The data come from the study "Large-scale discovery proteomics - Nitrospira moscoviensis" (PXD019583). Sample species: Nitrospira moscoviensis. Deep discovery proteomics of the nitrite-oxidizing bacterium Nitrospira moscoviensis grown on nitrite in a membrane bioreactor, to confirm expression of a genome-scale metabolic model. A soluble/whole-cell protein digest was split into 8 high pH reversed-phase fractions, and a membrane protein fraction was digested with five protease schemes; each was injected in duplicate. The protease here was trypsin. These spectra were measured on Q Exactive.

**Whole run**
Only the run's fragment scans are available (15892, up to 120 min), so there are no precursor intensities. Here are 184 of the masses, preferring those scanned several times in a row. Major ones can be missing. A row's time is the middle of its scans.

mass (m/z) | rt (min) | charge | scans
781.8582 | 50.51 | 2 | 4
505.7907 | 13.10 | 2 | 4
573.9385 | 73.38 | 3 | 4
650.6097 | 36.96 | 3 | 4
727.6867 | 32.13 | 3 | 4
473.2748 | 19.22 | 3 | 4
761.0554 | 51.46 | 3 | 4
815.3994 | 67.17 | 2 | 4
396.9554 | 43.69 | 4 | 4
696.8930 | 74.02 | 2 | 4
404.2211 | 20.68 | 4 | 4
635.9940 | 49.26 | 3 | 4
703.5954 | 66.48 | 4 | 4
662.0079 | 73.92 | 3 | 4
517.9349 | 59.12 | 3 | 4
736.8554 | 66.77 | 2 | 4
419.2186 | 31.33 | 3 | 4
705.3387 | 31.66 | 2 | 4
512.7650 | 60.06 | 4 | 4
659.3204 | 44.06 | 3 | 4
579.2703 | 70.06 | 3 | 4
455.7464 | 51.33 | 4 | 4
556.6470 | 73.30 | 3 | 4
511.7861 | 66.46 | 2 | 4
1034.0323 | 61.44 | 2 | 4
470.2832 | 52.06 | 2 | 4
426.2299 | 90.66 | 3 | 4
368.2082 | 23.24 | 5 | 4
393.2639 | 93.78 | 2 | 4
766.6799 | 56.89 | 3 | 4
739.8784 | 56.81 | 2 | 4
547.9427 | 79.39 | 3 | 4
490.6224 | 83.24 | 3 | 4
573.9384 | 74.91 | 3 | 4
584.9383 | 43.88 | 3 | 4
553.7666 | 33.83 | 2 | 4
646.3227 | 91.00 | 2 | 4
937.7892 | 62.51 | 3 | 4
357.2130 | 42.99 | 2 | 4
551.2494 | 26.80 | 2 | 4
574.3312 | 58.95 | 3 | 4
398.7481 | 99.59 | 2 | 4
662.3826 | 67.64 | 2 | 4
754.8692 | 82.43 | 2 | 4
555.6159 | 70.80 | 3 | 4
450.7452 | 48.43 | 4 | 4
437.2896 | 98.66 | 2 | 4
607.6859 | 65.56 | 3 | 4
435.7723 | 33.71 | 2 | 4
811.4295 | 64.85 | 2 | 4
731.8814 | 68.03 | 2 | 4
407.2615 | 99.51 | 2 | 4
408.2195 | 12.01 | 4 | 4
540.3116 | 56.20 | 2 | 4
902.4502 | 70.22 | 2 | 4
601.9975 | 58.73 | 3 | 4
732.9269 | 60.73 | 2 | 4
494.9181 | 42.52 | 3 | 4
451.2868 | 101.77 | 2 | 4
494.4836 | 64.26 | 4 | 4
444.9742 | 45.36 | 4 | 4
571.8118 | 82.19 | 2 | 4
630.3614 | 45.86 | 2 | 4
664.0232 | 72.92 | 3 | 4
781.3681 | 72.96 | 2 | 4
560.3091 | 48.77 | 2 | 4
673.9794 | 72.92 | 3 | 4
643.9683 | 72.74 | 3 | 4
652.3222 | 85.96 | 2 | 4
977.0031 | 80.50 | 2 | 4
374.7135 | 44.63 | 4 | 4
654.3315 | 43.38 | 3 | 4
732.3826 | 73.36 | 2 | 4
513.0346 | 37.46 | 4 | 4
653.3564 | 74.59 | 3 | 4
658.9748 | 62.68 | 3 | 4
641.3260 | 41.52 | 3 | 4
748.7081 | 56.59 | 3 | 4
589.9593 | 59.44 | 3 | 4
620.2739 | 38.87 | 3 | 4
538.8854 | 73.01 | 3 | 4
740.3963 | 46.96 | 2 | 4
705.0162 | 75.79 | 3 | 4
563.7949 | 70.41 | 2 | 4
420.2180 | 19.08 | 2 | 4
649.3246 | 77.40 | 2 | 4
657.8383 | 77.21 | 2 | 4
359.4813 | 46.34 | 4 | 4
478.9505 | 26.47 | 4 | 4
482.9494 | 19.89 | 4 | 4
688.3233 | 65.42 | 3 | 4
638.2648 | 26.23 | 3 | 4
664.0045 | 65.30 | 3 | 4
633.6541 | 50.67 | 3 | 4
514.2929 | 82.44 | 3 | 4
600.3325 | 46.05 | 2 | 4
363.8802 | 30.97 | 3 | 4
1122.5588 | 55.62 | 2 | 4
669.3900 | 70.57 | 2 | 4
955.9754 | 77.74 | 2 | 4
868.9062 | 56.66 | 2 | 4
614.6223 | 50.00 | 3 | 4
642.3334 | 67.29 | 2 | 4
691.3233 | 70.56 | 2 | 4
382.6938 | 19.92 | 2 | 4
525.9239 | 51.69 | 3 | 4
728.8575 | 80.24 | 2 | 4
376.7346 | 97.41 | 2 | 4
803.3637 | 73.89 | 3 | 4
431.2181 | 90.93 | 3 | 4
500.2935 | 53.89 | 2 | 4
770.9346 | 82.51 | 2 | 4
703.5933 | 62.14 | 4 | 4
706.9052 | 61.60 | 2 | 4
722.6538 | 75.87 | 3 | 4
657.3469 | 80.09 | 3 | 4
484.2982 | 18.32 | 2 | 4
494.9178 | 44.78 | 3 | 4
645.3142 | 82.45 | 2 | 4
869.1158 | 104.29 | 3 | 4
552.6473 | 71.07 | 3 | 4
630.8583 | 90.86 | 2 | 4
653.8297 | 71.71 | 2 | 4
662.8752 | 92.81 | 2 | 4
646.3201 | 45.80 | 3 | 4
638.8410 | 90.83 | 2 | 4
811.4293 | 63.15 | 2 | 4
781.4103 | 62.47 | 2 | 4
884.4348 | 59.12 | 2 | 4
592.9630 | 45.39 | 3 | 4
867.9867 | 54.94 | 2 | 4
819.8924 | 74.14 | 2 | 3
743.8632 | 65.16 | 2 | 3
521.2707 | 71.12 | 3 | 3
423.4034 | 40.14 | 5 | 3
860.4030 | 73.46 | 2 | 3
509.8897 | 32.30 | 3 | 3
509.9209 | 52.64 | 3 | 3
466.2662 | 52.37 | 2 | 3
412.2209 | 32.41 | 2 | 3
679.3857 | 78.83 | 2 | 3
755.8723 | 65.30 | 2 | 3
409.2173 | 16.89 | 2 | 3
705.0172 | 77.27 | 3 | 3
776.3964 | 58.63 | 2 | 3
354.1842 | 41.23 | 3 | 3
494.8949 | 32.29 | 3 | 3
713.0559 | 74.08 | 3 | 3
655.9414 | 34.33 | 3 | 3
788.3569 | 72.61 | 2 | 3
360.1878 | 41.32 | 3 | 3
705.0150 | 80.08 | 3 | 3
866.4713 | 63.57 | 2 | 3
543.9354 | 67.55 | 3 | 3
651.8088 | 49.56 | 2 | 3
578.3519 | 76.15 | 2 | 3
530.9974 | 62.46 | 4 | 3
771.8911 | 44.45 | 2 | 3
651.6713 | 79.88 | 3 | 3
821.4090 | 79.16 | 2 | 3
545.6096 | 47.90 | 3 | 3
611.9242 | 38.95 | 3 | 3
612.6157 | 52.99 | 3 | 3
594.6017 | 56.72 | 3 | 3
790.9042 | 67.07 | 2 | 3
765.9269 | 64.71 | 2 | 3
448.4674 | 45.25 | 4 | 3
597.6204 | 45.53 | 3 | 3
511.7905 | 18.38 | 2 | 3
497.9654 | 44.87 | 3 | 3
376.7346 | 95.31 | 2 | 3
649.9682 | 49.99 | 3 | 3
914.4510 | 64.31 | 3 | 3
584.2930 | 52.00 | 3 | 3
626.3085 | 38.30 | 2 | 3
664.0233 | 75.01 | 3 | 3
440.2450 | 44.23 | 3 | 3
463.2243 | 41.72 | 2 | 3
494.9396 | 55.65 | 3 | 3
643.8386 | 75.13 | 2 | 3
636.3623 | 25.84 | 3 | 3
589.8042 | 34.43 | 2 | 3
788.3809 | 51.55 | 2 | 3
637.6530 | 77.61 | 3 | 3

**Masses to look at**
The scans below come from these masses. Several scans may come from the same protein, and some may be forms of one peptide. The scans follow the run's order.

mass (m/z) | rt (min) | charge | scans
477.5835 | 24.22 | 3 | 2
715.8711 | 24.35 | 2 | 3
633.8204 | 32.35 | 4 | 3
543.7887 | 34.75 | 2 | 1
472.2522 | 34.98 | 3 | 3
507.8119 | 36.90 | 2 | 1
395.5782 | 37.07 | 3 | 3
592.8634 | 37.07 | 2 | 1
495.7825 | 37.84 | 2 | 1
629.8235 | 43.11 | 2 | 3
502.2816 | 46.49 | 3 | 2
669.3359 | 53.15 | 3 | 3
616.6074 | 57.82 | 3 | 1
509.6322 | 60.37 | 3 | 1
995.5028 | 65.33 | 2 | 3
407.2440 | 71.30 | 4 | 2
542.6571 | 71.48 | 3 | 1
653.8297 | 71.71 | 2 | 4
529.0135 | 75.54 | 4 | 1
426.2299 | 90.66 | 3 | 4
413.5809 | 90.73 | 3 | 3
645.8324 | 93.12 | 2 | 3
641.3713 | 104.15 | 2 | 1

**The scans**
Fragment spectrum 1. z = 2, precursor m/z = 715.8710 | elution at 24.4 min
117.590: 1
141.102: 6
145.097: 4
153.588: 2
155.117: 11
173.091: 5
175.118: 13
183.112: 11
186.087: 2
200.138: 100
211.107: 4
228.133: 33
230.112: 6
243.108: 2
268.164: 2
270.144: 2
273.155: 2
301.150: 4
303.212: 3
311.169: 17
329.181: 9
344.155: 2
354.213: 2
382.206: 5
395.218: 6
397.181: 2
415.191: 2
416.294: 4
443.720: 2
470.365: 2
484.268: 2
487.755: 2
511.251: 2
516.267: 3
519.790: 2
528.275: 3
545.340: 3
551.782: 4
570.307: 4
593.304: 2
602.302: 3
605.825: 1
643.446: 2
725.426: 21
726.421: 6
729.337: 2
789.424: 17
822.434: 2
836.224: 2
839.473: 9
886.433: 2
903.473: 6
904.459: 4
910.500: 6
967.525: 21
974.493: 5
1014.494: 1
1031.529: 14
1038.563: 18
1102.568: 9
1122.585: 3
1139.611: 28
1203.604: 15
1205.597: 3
Labelled peaks: 175.118 y1 +R, 303.212 y2 +K, 416.294 y3 +I, 545.340 y4 +E, 789.424 y6 +PM(ox), 395.218 y6++, 903.473 y7 +N, 974.493 y8 +A, 487.755 y8++, 1031.529 y9 +G, 516.267 y9++, 1102.568 y10 +A, 551.782 y10++, 1203.604 y11 +T, 602.302 y11++, 228.133 b2 +NI, 329.181 b3 +T, 528.275 b6 +AGA, 725.426 y6-CH4SO, 839.473 y7-CH4SO, 886.433 y7-NH3, 443.720 y7-NH3++, 910.500 y8-CH4SO, 967.525 y9-CH4SO, 1014.494 y9-NH3, 484.268 y9-CH4SO++, 1038.563 y10-CH4SO, 1139.611 y11-CH4SO, 570.307 y11-CH4SO++, 593.304 y11-H2O++, 211.107 b2-NH3, 311.169 b3-H2O, 382.206 b4-H2O, 511.251 b6-NH3, 200.138 a2, 145.097 int. TA-CO, 173.091 int. TA, 186.087 int. AN, 230.112 int. TAG, 243.108 int. GAN, 301.150 int. TAGA
ID: NITAGANPM(ox)EIKR
Estimated confidence: very strong

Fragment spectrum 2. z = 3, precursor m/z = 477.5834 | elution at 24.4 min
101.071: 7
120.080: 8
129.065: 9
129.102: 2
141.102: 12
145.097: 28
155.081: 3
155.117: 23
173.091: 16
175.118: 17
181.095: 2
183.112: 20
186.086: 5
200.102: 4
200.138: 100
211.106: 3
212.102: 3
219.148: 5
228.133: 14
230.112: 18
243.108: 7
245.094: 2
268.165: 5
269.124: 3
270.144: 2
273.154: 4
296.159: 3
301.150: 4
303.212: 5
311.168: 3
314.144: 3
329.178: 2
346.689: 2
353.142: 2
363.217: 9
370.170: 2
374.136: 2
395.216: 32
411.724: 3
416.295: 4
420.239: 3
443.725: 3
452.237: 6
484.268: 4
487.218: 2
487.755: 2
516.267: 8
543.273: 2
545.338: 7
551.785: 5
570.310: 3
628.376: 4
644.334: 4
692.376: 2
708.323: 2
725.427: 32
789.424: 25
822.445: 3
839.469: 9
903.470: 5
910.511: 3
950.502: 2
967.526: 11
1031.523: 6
The same neutral mass as scan 1, at another charge and at about the same time. Shared peaks include that scan's y4, y6, y6++, y7, y8++, y9, y9++ and y10++.
Labelled peaks: 175.118 y1 +R, 303.212 y2 +K, 416.295 y3 +I, 545.338 y4 +E, 692.376 y5 +M(ox), 346.689 y5++, 789.424 y6 +P, 395.216 y6++, 903.470 y7 +N, 452.237 y7++, 487.755 y8++ +A, 1031.523 y9 +G, 516.267 y9++, 551.785 y10++ +A, 228.133 b2 +NI, 329.178 b3 +T, 628.376 y5-CH4SO, 725.427 y6-CH4SO, 363.217 y6-CH4SO++, 839.469 y7-CH4SO, 420.239 y7-CH4SO++, 443.725 y7-NH3++, 910.511 y8-CH4SO, 967.526 y9-CH4SO, 484.268 y9-CH4SO++, 543.273 y10-NH3++, 211.106 b2-NH3, 311.168 b3-H2O, 200.138 a2, 101.071 int. AG-CO, 129.065 int. AG, 145.097 int. TA-CO, 155.081 int. TA-H2O, 173.091 int. TA, 186.086 int. AN, 200.102 int. AGA, 212.102 int. NP, 230.112 int. TAG, 243.108 int. GAN, 245.094 int. PM(ox), 301.150 int. TAGA, 314.144 int. AGAN, 374.136 int. PM(ox)E, 487.218 int. PM(ox)EI
ID: NITAGANPM(ox)EIKR
Estimated confidence: very strong

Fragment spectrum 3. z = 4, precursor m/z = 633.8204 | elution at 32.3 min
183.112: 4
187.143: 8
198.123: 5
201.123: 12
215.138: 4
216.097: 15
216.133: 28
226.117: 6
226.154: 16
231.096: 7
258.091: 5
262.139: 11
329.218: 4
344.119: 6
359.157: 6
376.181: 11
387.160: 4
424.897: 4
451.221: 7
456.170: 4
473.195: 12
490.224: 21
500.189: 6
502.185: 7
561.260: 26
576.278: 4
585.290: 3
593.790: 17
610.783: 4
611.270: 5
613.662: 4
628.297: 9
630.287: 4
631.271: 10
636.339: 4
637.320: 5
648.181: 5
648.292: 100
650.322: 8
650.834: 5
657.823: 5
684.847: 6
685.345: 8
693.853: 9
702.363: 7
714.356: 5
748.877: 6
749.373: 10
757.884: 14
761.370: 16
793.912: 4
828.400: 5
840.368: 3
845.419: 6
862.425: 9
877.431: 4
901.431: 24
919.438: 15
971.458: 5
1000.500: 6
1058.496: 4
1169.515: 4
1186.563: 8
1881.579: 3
Labelled peaks: 262.139 y2 +DK, 376.181 y3 +N, 490.224 y4 +N, 561.260 y5 +A, 648.292 y6 +S, 761.370 y7 +I, 862.425 y8 +T, 919.438 y9 +G, 201.123 b2 +LS, 329.218 b3 +K, 714.356 b6 +PC(cam)Q, 828.400 b7 +N, 593.790 b10++ +KTE, 693.853 b12++ +IS, 757.884 b13++ +Q, 359.157 y3-NH3, 473.195 y4-NH3, 630.287 y6-H2O, 631.271 y6-NH3, 901.431 y9-H2O, 451.221 y9-H2O++, 1000.500 y10-H2O, 183.112 b2-H2O, 684.847 b12-H2O++, 685.345 b12-NH3++, 748.877 b13-H2O++, 749.373 b13-NH3++, 187.143 int. TI-CO, 198.123 int. SK-H2O, 215.138 int. TI, 216.097 int. SQ, 216.133 int. SK, 226.154 int. KP, 231.096 int. TE, 258.091 int. PC(cam), 344.119 int. NND, 387.160 int. SANN, 500.189 int. PC(cam)QN
ID: LSKPC(cam)QNKTEISQVGTISANNDK
Estimated confidence: very strong

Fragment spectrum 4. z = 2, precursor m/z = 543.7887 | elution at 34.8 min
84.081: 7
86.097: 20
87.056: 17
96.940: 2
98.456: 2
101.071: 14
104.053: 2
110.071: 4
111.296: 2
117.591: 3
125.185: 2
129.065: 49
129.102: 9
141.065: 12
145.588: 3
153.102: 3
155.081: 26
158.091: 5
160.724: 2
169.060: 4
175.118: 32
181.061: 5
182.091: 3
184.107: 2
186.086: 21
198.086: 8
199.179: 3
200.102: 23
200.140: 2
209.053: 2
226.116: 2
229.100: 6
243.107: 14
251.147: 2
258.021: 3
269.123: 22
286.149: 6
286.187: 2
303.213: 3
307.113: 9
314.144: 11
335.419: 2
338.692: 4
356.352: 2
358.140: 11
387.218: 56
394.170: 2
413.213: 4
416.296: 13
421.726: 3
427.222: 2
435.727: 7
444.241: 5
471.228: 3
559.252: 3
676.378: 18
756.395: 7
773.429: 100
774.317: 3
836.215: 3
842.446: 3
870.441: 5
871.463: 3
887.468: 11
Relative to scan 1, the neutral mass is about 344.16 Da lighter. Recurring here: that scan's y1, y2 and y3.
Labelled peaks: 175.118 y1 +R, 303.213 y2 +K, 416.296 y3 +I, 676.378 y5 +ME, 338.692 y5++, 773.429 y6 +P, 387.218 y6++, 887.468 y7 +N, 444.241 y7++, 129.065 b2 +AG, 200.102 b3 +A, 314.144 b4 +N, 158.091 y1-NH3, 286.187 y2-NH3, 870.441 y7-NH3, 435.727 y7-NH3++, 182.091 b3-H2O, 394.170 b5-NH3, 101.071 a2, 286.149 a4, 186.086 int. AN, 229.100 int. PM, 243.107 int. GAN, 358.140 int. PME, 471.228 int. PMEI, 84.081 imm. K-NH3, 86.097 imm. L/I, 87.056 imm. N, 104.053 imm. M
ID: AGANPMEIKR
Estimated confidence: very strong

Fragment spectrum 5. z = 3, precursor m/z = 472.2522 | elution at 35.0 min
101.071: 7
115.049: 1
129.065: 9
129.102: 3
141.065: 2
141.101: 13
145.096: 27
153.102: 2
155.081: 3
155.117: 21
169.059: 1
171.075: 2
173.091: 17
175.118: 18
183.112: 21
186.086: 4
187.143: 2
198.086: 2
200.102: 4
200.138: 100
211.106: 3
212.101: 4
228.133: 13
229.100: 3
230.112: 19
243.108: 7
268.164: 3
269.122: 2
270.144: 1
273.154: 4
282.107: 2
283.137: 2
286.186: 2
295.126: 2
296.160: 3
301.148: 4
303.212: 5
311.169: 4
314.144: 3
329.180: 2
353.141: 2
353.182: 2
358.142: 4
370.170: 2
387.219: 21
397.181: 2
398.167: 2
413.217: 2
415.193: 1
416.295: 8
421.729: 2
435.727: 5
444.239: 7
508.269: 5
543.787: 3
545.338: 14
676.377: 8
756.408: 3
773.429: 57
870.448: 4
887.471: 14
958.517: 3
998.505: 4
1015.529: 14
Compared with scan 1, the neutral mass is about 15.99 Da lighter. Shared peaks include that scan's b2, b3, y1, y2, y3 and y4. Shifted by that mass, divided by the ion's charge: that scan's y6 to 773.429, y6++ to 387.219, y7 to 887.471, y8 to 958.517, y9 to 1015.529.
Labelled peaks: 175.118 y1 +R, 303.212 y2 +K, 416.295 y3 +I, 545.338 y4 +E, 676.377 y5 +M, 773.429 y6 +P, 387.219 y6++, 887.471 y7 +N, 444.239 y7++, 958.517 y8 +A, 1015.529 y9 +G, 508.269 y9++, 543.787 y10++ +A, 228.133 b2 +NI, 329.180 b3 +T, 286.186 y2-NH3, 756.408 y6-NH3, 870.448 y7-NH3, 435.727 y7-NH3++, 998.505 y9-NH3, 211.106 b2-NH3, 311.169 b3-H2O, 200.138 a2, 101.071 int. AG-CO, 129.065 int. AG, 145.096 int. TA-CO, 155.081 int. TA-H2O, 173.091 int. TA, 186.086 int. AN, 200.102 int. AGA, 212.101 int. NP, 229.100 int. PM, 230.112 int. TAG, 243.108 int. GAN, 283.137 int. ANP, 301.148 int. TAGA, 314.144 int. AGAN, 358.142 int. PME
ID: NITAGANPMEIKR
Estimated confidence: very strong

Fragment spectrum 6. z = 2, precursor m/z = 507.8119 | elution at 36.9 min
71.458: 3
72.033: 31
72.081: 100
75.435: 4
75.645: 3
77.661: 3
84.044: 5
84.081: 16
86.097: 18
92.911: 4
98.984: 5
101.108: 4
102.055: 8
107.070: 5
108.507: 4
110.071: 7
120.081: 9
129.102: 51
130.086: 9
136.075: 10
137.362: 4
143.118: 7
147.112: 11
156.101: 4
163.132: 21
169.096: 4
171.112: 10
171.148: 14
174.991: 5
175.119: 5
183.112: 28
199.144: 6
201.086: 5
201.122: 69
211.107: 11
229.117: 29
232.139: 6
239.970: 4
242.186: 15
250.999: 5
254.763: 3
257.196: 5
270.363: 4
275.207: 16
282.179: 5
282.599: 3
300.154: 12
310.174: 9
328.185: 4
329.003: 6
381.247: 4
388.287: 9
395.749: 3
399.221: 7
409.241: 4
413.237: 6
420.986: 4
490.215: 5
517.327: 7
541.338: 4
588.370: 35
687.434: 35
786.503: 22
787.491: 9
Labelled peaks: 147.112 y1 +K, 275.207 y2 +K, 388.287 y3 +L, 517.327 y4 +E, 588.370 y5 +A, 687.434 y6 +V, 786.503 y7 +V, 229.117 b2 +EV, 328.185 b3 +V, 129.102 y1-H2O, 130.086 y1-NH3, 257.196 y2-H2O, 211.107 b2-H2O, 310.174 b3-H2O, 409.241 b4-H2O, 102.055 a1, 201.122 a2, 143.118 int. VA-CO, 171.112 int. VA, 171.148 int. VV-CO, 199.144 int. VV, 201.086 int. AE, 242.186 int. LK, 300.154 int. VAE, 399.221 int. VVAE, 413.237 int. VAEL, 72.081 imm. V, 84.044 imm. E-H2O, 84.081 imm. K-NH3, 86.097 imm. L/I, 101.108 imm. K
ID: EVVVAELKK
Estimated confidence: very strong

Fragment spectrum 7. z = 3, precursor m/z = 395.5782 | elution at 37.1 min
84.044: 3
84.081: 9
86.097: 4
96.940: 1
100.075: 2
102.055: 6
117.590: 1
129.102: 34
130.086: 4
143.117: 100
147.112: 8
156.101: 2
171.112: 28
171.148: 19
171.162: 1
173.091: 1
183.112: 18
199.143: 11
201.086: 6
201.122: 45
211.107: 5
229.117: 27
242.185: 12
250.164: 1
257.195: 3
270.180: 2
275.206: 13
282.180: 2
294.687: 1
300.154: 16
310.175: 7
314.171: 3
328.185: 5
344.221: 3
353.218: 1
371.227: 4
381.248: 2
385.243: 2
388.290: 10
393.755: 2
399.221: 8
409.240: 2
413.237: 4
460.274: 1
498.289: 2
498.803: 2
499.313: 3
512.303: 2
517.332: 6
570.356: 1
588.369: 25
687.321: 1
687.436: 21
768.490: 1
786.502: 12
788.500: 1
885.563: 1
Compared with scan 6, this peptide measures about 170.10 Da heavier. Shared peaks include scan 6's y1, y2, y3, y4, y5, y6 and y7. Moved by the same mass: that scan's b2 to 399.221 (b4 here), b3 to 498.289 (b5 here).
Labelled peaks: 147.112 y1 +K, 275.206 y2 +K, 388.290 y3 +L, 517.332 y4 +E, 588.369 y5 +A, 294.687 y5++, 687.436 y6 +V, 344.221 y6++, 786.502 y7 +V, 393.755 y7++, 171.112 b2 +AV, 300.154 b3 +E, 399.221 b4 +V, 498.289 b5 +V, 129.102 y1-H2O, 130.086 y1-NH3, 257.195 y2-H2O, 250.164 y4-H2O++, 570.356 y5-H2O, 768.490 y7-H2O, 385.243 y7-NH3++, 498.803 y9-H2O++, 143.117 a2, 371.227 a4, 171.148 int. VV-CO, 173.091 int. AE-CO, 199.143 int. VV, 201.086 int. AE, 201.122 int. VE-CO, 211.107 int. VE-H2O, 229.117 int. VE, 242.185 int. LK, 270.180 int. VVA, 310.175 int. VEV-H2O, 314.171 int. AEL, 328.185 int. VEV, 413.237 int. VAEL, 84.044 imm. E-H2O, 84.081 imm. K-NH3, 86.097 imm. L/I, 102.055 imm. E
ID: AVEVVVAELKK
Estimated confidence: very strong

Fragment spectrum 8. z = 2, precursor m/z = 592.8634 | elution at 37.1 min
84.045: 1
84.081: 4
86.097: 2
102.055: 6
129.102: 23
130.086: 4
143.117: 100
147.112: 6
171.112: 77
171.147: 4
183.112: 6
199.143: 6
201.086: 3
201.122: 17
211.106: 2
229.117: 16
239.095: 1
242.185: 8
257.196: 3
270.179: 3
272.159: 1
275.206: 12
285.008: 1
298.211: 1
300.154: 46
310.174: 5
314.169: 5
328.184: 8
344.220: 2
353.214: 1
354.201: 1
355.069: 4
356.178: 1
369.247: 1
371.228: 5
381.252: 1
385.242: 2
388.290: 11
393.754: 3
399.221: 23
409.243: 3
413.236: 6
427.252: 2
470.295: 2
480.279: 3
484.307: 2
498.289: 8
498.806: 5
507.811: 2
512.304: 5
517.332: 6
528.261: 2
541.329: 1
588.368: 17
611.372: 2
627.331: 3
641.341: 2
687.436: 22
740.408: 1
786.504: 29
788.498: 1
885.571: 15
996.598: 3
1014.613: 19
The same neutral mass as scan 7, at another charge and at about the same time. The peaks in common include scan 7's y2, y3, y4, y5, y6, y6++, y7 and y7++.
Labelled peaks: 147.112 y1 +K, 275.206 y2 +K, 388.290 y3 +L, 517.332 y4 +E, 588.368 y5 +A, 687.436 y6 +V, 344.220 y6++, 786.504 y7 +V, 393.754 y7++, 885.571 y8 +V, 1014.613 y9 +E, 507.811 y9++, 171.112 b2 +AV, 300.154 b3 +E, 399.221 b4 +V, 498.289 b5 +V, 129.102 y1-H2O, 130.086 y1-NH3, 257.196 y2-H2O, 385.242 y7-NH3++, 996.598 y9-H2O, 498.806 y9-H2O++, 480.279 b5-H2O, 143.117 a2, 272.159 a3, 371.228 a4, 470.295 a5, 171.147 int. VV-CO, 199.143 int. VV, 201.086 int. AE, 201.122 int. VE-CO, 211.106 int. VE-H2O, 229.117 int. VE, 242.185 int. LK, 270.179 int. VVA, 298.211 int. VVV, 310.174 int. VEV-H2O, 314.169 int. AEL, 328.184 int. VEV, 369.247 int. VVVA, 413.236 int. VAEL, 427.252 int. VEVV, 84.045 imm. E-H2O, 84.081 imm. K-NH3, 86.097 imm. L/I, 102.055 imm. E
ID: AVEVVVAELKK
Estimated confidence: very strong

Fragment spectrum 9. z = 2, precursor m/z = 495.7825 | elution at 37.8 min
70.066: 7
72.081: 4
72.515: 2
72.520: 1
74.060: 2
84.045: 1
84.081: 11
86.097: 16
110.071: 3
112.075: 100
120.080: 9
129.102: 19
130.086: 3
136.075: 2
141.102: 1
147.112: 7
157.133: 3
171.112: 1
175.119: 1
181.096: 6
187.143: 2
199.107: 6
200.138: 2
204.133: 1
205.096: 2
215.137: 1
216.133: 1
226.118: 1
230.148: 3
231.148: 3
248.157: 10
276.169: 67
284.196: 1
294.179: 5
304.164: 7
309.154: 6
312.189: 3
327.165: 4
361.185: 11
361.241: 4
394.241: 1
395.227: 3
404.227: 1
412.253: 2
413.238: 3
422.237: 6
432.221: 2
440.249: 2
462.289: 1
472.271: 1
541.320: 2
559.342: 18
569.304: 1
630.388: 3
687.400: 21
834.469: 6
Labelled peaks: 147.112 y1 +K, 248.157 y2 +T, 361.241 y3 +I, 462.289 y4 +T, 559.342 y5 +P, 687.400 y7 +GA, 834.469 y8 +F, 304.164 b2 +K(fo)F, 361.185 b3 +G, 432.221 b4 +A, 130.086 y1-NH3, 230.148 y2-H2O, 129.102 a1, 276.169 a2, 404.227 a4, 171.112 int. PT-CO, 181.096 int. PT-H2O, 187.143 int. TI-CO, 199.107 int. PT, 205.096 int. FG, 215.137 int. TI, 226.118 int. GAP, 294.179 int. PTI-H2O, 312.189 int. PTI, 327.165 int. GAPT, 413.238 int. PTIT, 70.066 imm. P, 74.060 imm. T, 84.081 imm. K-NH3, 86.097 imm. L/I, 120.080 imm. F
ID: K(fo)FGAPTITK
Estimated confidence: strong

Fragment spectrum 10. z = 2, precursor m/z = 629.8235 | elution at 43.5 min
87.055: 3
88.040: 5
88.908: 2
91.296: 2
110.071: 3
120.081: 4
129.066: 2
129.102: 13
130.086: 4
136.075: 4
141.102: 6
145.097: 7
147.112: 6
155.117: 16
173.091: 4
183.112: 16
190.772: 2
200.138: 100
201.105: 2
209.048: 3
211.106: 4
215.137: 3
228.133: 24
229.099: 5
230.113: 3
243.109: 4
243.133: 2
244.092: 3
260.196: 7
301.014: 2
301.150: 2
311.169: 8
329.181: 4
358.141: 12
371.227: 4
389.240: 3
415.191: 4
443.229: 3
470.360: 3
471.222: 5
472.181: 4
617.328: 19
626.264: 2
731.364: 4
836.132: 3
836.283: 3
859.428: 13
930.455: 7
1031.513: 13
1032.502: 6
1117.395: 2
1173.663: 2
Against scan 5, this peptide measures about 156.10 Da lighter. Recurring here: that scan's b2 and b3. Shifted by that mass: scan 5's y2 to 147.112 (y1 here), y3 to 260.196 (y2 here), y4 to 389.240 (y3 here), y6 to 617.328 (y5 here), y7 to 731.364 (y6 here).
Labelled peaks: 147.112 y1 +K, 260.196 y2 +I, 389.240 y3 +E, 617.328 y5 +PM, 731.364 y6 +N, 859.428 y8 +GA, 930.455 y9 +A, 1031.513 y10 +T, 228.133 b2 +NI, 329.181 b3 +T, 129.102 y1-H2O, 130.086 y1-NH3, 371.227 y3-H2O, 211.106 b2-NH3, 311.169 b3-H2O, 87.055 a1, 200.138 a2, 129.066 int. AG, 145.097 int. TA-CO, 173.091 int. TA, 201.105 int. PM-CO, 215.137 int. IT, 229.099 int. PM, 230.113 int. TAG, 243.109 int. GAN, 243.133 int. EI, 301.150 int. TAGA, 358.141 int. PME, 471.222 int. PMEI, 472.181 int. NPME
ID: NITAGANPMEIK
Estimated confidence: very strong

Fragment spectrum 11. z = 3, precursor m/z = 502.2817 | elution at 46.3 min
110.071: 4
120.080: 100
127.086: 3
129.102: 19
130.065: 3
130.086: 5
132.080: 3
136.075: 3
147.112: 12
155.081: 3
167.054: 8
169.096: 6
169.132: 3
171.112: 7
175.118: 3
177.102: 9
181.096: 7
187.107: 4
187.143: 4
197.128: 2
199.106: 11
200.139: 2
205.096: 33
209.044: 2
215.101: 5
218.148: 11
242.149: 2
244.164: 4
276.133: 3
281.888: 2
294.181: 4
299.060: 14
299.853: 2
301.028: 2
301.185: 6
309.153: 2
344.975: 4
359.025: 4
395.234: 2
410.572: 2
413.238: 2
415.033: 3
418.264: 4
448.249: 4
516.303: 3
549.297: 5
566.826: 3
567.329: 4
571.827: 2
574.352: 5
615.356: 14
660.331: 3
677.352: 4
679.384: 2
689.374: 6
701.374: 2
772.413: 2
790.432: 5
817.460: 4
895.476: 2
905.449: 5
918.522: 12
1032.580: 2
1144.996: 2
Labelled peaks: 147.112 y1 +K, 218.148 y2 +A, 418.264 y4 +TV, 574.352 y6 +GV, 689.374 y7 +D, 918.522 y9 +TK, 516.303 y10++ +I, 566.826 y11++ +T, 615.356 y12++ +P, 410.572 y12+++, 679.384 y14++ +GA, 205.096 b2 +FG, 276.133 b3 +A, 129.102 y1-H2O, 130.086 y1-NH3, 200.139 y2-H2O, 177.102 a2, 169.096 int. AP, 171.112 int. VA, 181.096 int. PT-H2O, 199.106 int. PT, 413.238 int. PTIT, 120.080 imm. F, 567.329 y11++ 13C
ID: FGAPTITKDGVTVAK
Estimated confidence: very strong

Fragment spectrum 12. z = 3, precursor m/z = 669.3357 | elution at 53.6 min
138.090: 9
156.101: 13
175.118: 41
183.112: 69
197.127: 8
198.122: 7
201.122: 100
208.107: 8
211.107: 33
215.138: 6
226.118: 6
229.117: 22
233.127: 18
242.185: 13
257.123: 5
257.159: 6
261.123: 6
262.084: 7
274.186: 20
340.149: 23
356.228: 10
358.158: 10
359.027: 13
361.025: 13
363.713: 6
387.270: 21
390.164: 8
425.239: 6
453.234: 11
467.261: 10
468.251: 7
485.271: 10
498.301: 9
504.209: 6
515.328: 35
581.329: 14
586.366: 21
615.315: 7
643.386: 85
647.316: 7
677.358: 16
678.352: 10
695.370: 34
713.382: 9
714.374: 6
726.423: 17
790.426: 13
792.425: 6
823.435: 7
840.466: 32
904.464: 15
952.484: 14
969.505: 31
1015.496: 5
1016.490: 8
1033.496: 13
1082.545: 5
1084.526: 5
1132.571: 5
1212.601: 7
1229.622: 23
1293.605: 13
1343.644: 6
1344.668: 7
Labelled peaks: 175.118 y1 +R, 274.186 y2 +V, 387.270 y3 +L, 515.328 y4 +Q, 586.366 y5 +A, 643.386 y6 +G, 790.426 y7 +M(ox), 904.464 y8 +N, 1033.496 y9 +E, 1293.605 y11 +PY, 647.316 y11++, 229.117 b2 +EV, 358.158 b3 +E, 713.382 b6 +LKN, 257.159 y2-NH3, 498.301 y4-NH3, 726.423 y7-CH4SO, 840.466 y8-CH4SO, 969.505 y9-CH4SO, 1015.496 y9-H2O, 1016.490 y9-NH3, 1132.571 y10-CH4SO, 1229.622 y11-CH4SO, 615.315 y11-CH4SO++, 211.107 b2-H2O, 340.149 b3-H2O, 453.234 b4-H2O, 581.329 b5-H2O, 695.370 b6-H2O, 792.425 b7-H2O, 1084.526 b9-H2O, 201.122 a2, 233.127 int. PY-CO, 242.185 int. LK, 257.123 int. GAQ, 261.123 int. PY, 262.084 int. NM(ox), 356.228 int. LKN, 390.164 int. PYE, 485.271 int. ELKN, 504.209 int. NPYE
ID: EVELKNPYENM(ox)GAQLVR
Estimated confidence: very strong

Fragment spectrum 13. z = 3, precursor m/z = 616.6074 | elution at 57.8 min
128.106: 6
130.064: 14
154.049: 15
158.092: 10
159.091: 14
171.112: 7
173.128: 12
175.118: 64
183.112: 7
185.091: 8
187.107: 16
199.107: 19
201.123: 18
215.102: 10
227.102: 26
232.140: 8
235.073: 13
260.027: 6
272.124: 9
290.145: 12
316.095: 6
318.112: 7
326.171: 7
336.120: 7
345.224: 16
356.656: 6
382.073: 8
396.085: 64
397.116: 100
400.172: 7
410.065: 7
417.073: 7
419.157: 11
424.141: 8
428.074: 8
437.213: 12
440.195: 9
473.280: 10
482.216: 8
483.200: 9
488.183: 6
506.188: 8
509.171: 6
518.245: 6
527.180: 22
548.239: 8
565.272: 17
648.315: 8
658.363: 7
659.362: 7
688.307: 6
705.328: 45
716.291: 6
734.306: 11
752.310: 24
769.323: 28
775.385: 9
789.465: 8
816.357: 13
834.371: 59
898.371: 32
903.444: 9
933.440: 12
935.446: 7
Labelled peaks: 175.118 y1 +R, 290.145 y2 +D, 437.213 y3 +F, 565.272 y4 +Q, 356.656 y5++ +M(ox), 769.323 y6 +G, 898.371 y7 +E, 235.073 b2 +SM(ox), 336.120 b3 +T, 752.310 b7, 158.092 y1-NH3, 548.239 y4-NH3, 705.328 y6-CH4SO, 834.371 y7-CH4SO, 933.440 y8-CH4SO, 272.124 b3-CH4SO, 318.112 b3-H2O, 419.157 b4-H2O, 506.188 b5-H2O, 734.306 b7-H2O
ID: SM(ox)TTSLDVVEGM(ox)QFDR
Estimated confidence: very strong

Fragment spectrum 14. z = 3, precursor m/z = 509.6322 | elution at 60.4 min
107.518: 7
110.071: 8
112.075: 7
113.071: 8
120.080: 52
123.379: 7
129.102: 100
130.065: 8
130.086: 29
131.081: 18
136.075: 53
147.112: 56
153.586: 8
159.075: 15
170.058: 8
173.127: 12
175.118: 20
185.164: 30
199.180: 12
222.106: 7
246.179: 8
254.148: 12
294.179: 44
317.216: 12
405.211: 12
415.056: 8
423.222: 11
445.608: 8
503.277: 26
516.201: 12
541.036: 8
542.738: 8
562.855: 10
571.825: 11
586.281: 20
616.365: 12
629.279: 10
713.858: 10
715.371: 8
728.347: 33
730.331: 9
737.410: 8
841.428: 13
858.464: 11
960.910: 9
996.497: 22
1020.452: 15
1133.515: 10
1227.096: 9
Labelled peaks: 147.112 y1 +K, 246.179 y2 +V, 317.216 y3 +A, 503.277 y5 +AD, 616.365 y6 +L, 858.464 y8 +NQ, 571.825 y11++ +KGV, 159.075 b2 +AS, 129.102 y1-H2O, 130.086 y1-NH3, 841.428 y8-NH3, 254.148 b3-H2O, 131.081 a2
ID: ASILKGVNQLADAVK
Estimated confidence: very strong

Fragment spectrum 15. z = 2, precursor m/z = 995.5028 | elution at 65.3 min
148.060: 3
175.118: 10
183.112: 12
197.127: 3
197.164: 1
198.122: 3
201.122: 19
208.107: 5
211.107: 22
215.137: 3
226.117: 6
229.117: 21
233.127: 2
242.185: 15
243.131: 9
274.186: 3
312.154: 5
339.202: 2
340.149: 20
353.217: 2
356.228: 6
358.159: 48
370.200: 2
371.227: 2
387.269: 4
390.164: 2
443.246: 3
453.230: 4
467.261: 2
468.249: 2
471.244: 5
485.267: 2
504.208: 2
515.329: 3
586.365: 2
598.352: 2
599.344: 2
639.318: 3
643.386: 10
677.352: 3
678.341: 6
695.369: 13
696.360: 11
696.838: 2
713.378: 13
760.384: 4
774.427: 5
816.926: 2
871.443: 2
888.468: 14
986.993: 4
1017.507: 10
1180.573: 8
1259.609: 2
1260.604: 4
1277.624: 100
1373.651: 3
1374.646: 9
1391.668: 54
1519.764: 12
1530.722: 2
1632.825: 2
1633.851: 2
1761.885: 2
Compared with scan 12, the neutral mass is about 15.99 Da lighter. The peaks in common include that scan's b3, b6, y1, y2, y3, y4, y5 and y6. Shifted by that mass, divided by the ion's charge: that scan's y7 to 774.427, y8 to 888.468, y9 to 1017.507, y11 to 1277.624, y11++ to 639.318.
Labelled peaks: 175.118 y1 +R, 274.186 y2 +V, 387.269 y3 +L, 515.329 y4 +Q, 586.365 y5 +A, 643.386 y6 +G, 774.427 y7 +M, 888.468 y8 +N, 1017.507 y9 +E, 1180.573 y10 +Y, 1277.624 y11 +P, 639.318 y11++, 1391.668 y12 +N, 1519.764 y13 +K, 760.384 y13++, 816.926 y14++ +L, 1761.885 y15 +E, 229.117 b2 +EV, 358.159 b3 +E, 471.244 b4 +L, 713.378 b6 +KN, 871.443 y8-NH3, 1259.609 y11-H2O, 1260.604 y11-NH3, 1373.651 y12-H2O, 1374.646 y12-NH3, 211.107 b2-H2O, 340.149 b3-H2O, 453.230 b4-H2O, 695.369 b6-H2O, 696.360 b6-NH3, 201.122 a2, 443.246 a4, 986.993 precursor-NH3++, 215.137 int. EL-CO, 242.185 int. LK, 243.131 int. EL, 353.217 int. ELK-H2O, 356.228 int. LKN, 371.227 int. ELK, 390.164 int. PYE, 485.267 int. ELKN, 504.208 int. NPYE
ID: EVELKNPYENMGAQLVR
Estimated confidence: very strong

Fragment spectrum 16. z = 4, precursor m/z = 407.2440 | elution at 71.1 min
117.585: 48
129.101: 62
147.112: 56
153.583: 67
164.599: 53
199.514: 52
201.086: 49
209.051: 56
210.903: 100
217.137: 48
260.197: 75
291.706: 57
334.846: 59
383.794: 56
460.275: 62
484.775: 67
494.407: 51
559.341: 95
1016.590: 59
Labelled peaks: 147.112 y1 +K, 260.197 y2 +L, 460.275 y4 +AE, 559.341 y5 +V, 484.775 b9++, 129.101 y1-H2O
ID: RGIDKAVEVVVAELK
Estimated confidence: strong

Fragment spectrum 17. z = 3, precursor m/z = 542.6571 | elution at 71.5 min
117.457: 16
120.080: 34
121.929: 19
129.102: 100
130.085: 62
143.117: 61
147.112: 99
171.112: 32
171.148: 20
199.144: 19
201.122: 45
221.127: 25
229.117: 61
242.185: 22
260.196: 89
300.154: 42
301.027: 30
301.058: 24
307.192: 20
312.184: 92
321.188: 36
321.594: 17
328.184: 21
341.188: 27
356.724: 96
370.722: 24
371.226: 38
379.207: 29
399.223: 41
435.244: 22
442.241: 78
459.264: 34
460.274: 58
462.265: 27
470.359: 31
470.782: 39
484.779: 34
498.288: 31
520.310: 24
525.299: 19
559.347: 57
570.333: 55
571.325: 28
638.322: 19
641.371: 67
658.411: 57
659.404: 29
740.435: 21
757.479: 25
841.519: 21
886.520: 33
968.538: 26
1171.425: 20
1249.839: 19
The same neutral mass as scan 16, in a different charge state and at about the same time. Shared peaks include scan 16's b9++, y1, y2, y4 and y5.
Labelled peaks: 147.112 y1 +K, 260.196 y2 +L, 460.274 y4 +AE, 559.347 y5 +V, 658.411 y6 +V, 757.479 y7 +V, 886.520 y8 +E, 442.241 b4, 570.333 b5 +K, 641.371 b6 +A, 321.188 b6++, 740.435 b7 +V, 370.722 b7++, 435.244 b8++ +E, 484.779 b9++ +V, 129.102 y1-H2O, 130.085 y1-NH3, 242.185 y2-H2O, 371.226 y3-H2O, 312.184 b6-H2O++, 143.117 int. GI-CO, 171.112 int. GI, 171.148 int. VV-CO, 199.144 int. VV, 201.122 int. ID-CO, 229.117 int. ID, 300.154 int. AVE, 328.184 int. VEV, 399.223 int. AVEV
ID: RGIDKAVEVVVAELK
Estimated confidence: very strong

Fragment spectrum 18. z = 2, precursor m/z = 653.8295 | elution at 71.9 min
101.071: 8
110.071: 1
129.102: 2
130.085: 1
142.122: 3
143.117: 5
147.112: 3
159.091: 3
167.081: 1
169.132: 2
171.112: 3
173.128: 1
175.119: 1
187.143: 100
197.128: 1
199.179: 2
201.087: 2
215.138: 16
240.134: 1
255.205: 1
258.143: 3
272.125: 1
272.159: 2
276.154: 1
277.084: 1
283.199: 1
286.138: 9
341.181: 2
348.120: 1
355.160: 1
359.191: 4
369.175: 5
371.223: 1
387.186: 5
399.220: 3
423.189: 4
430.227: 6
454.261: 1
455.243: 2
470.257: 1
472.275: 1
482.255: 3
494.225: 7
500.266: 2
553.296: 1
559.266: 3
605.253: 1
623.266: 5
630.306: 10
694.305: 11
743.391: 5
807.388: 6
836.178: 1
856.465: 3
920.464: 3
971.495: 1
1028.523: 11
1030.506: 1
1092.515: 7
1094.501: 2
Labelled peaks: 147.112 y1 +K, 276.154 y2 +E, 423.189 y3 +M(ox), 494.225 y4 +A, 623.266 y5 +E, 694.305 y6 +A, 807.388 y7 +I, 920.464 y8 +L, 1092.515 y10 +GD, 215.138 b2 +TI, 272.159 b3 +G, 387.186 b4 +D, 500.266 b5 +L, 129.102 y1-H2O, 130.085 y1-NH3, 258.143 y2-H2O, 430.227 y4-CH4SO, 559.266 y5-CH4SO, 605.253 y5-H2O, 630.306 y6-CH4SO, 743.391 y7-CH4SO, 971.495 y9-CH4SO, 1028.523 y10-CH4SO, 197.128 b2-H2O, 369.175 b4-H2O, 482.255 b5-H2O, 187.143 a2, 359.191 a4, 472.275 a5, 143.117 int. IG-CO, 171.112 int. IG, 201.087 int. AE, 277.084 int. M(ox)E, 286.138 int. IGD, 348.120 int. EAM(ox), 399.220 int. IGDL
ID: TIGDLIAEAM(ox)EK
Estimated confidence: very strong

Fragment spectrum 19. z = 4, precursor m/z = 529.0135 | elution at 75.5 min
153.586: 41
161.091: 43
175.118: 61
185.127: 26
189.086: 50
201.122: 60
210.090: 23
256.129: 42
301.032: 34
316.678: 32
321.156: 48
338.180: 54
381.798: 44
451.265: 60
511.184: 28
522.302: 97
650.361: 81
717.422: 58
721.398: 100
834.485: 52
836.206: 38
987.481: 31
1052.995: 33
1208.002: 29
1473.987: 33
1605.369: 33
Labelled peaks: 175.118 y1 +R, 338.180 y2 +Y, 451.265 y3 +I, 522.302 y4 +A, 650.361 y5 +Q, 721.398 y6 +A, 834.485 y7 +L, 189.086 b2 +TS, 321.156 y2-NH3, 161.091 a2, 185.127 int. LA, 201.122 int. TV
ID: TSDTAGDGTTTATVLAQAIYR
Estimated confidence: strong

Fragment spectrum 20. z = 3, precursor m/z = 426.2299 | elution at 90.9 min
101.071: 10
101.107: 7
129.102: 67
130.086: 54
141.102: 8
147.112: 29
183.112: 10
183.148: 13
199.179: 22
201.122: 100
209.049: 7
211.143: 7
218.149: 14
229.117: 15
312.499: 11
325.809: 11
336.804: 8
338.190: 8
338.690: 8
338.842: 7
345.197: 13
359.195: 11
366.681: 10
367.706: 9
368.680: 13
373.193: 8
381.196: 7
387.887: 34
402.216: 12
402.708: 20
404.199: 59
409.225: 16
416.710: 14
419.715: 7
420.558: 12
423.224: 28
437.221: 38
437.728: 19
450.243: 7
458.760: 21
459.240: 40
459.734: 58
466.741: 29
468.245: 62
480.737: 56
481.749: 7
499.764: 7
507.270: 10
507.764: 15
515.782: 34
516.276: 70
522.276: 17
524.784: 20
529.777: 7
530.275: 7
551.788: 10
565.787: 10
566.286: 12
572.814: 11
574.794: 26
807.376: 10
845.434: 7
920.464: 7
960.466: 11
Labelled peaks: 147.112 y1 +K, 218.149 y2 +A, 419.715 y7++, 468.245 y8++ +P, 312.499 y8+++, 524.784 y9++ +L, 387.887 y10+++ +L, 229.117 b2 +DL, 960.466 b8, 129.102 y1-H2O, 130.086 y1-NH3, 459.240 y8-H2O++, 459.734 y8-NH3++, 515.782 y9-H2O++, 516.276 y9-NH3++, 572.814 y10-NH3++, 201.122 a2, 420.558 precursor-NH3+++, 183.148 int. LP-CO, 211.143 int. LP, 101.071 imm. Q, 101.107 imm. K
ID: DLLPILEQVAK with a calcium ion in place of two protons (+37.947 Da); the site is not settled
Estimated confidence: strong

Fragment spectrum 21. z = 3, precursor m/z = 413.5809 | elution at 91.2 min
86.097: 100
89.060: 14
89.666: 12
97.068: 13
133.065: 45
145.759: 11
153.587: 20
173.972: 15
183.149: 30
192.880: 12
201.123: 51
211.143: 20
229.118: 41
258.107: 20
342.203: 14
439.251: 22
Labelled peaks: 229.118 b2 +DL, 342.203 b3 +L, 439.251 b4 +P, 201.123 a2, 183.149 int. LP-CO, 211.143 int. LP, 258.107 int. EQ, 86.097 imm. L/I
ID: DLLPILEQVAK
Estimated confidence: strong

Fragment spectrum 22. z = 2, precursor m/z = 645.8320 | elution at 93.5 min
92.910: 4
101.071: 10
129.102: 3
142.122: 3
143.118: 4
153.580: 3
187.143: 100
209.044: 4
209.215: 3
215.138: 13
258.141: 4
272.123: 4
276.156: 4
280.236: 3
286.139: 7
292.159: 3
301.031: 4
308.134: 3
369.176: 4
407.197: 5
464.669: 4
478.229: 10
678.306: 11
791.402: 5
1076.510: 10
Against scan 18, this peptide measures about 16.00 Da lighter. Recurring here: that scan's b2 and y2. Moved by the same mass: that scan's y3 to 407.197, y4 to 478.229, y6 to 678.306, y7 to 791.402, y10 to 1076.510.
Labelled peaks: 276.156 y2 +EK, 407.197 y3 +M, 478.229 y4 +A, 678.306 y6 +AE, 791.402 y7 +I, 1076.510 y10 +GDL, 215.138 b2 +TI, 129.102 y1-H2O, 258.141 y2-H2O, 369.176 b4-H2O, 187.143 a2, 272.123 int. AEA, 286.139 int. IGD
ID: TIGDLIAEAMEK
Estimated confidence: very strong

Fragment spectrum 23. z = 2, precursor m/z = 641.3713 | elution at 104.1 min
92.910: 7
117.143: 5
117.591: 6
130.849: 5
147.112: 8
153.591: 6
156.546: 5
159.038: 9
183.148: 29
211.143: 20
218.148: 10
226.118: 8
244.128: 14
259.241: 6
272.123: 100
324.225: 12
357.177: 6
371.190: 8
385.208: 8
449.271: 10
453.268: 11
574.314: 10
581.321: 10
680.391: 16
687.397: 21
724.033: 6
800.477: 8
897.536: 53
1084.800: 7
Labelled peaks: 147.112 y1 +K, 218.148 y2 +A, 574.314 y5 +EQV, 687.397 y6 +L, 800.477 y7 +I, 897.536 y8 +P, 449.271 y8++, 159.038 b1 +(carb)-D, 272.123 b2 +L, 385.208 b3 +L, 244.128 a2, 183.148 int. LP-CO, 211.143 int. LP, 324.225 int. LLP, 357.177 int. EQV, 371.190 int. LEQ, 453.268 int. PILE, 581.321 int. PILEQ, 680.391 int. PILEQV
ID: (carb)-DLLPILEQVAK
Estimated confidence: strong

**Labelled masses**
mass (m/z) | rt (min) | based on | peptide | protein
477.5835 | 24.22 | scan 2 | NITAGANPM(ox)EIKR | groEL
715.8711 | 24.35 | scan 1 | NITAGANPM(ox)EIKR | groEL
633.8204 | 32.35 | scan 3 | LSKPC(cam)QNKTEISQVGTISANNDK | groEL
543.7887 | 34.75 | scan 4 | AGANPMEIKR | groEL
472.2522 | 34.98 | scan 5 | NITAGANPMEIKR | groEL
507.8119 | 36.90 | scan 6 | EVVVAELKK | groEL
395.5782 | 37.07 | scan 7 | AVEVVVAELKK | groEL
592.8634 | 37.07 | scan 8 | AVEVVVAELKK | groEL
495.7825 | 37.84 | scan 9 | K(fo)FGAPTITK | groEL
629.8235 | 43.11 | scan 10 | NITAGANPMEIK | groEL
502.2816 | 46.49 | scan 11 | FGAPTITKDGVTVAK | groEL
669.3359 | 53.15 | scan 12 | EVELKNPYENM(ox)GAQLVR | groEL
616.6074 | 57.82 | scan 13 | SM(ox)TTSLDVVEGM(ox)QFDR | groEL
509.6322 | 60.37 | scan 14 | ASILKGVNQLADAVK | groEL
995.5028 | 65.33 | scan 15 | EVELKNPYENMGAQLVR | groEL
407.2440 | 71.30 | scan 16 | RGIDKAVEVVVAELK | groEL
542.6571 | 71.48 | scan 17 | RGIDKAVEVVVAELK | groEL
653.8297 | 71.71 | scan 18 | TIGDLIAEAM(ox)EK | groEL
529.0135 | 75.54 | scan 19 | TSDTAGDGTTTATVLAQAIYR | groEL
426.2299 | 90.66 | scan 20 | DLLPILEQVAK with a calcium ion in place of two protons (+37.947 Da) (unlocalised) | groEL
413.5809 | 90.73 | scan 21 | DLLPILEQVAK | groEL
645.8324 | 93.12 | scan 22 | TIGDLIAEAMEK | groEL
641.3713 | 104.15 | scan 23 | (carb)-DLLPILEQVAK | groEL

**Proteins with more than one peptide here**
- Scans 1, 2, 3, 4, 5, 6, 7, 8, 9, 10, 11, 12, 13, 14, 15, 16, 17, 18, 19, 20, 21, 22 and 23: 15 peptides of Chaperonin GroEL (groEL, A0A0K2G9S5). These scans cover residues 13-27, 42-74, 80-100, 105-167, 181-196 and 231-241 of its 545 residues.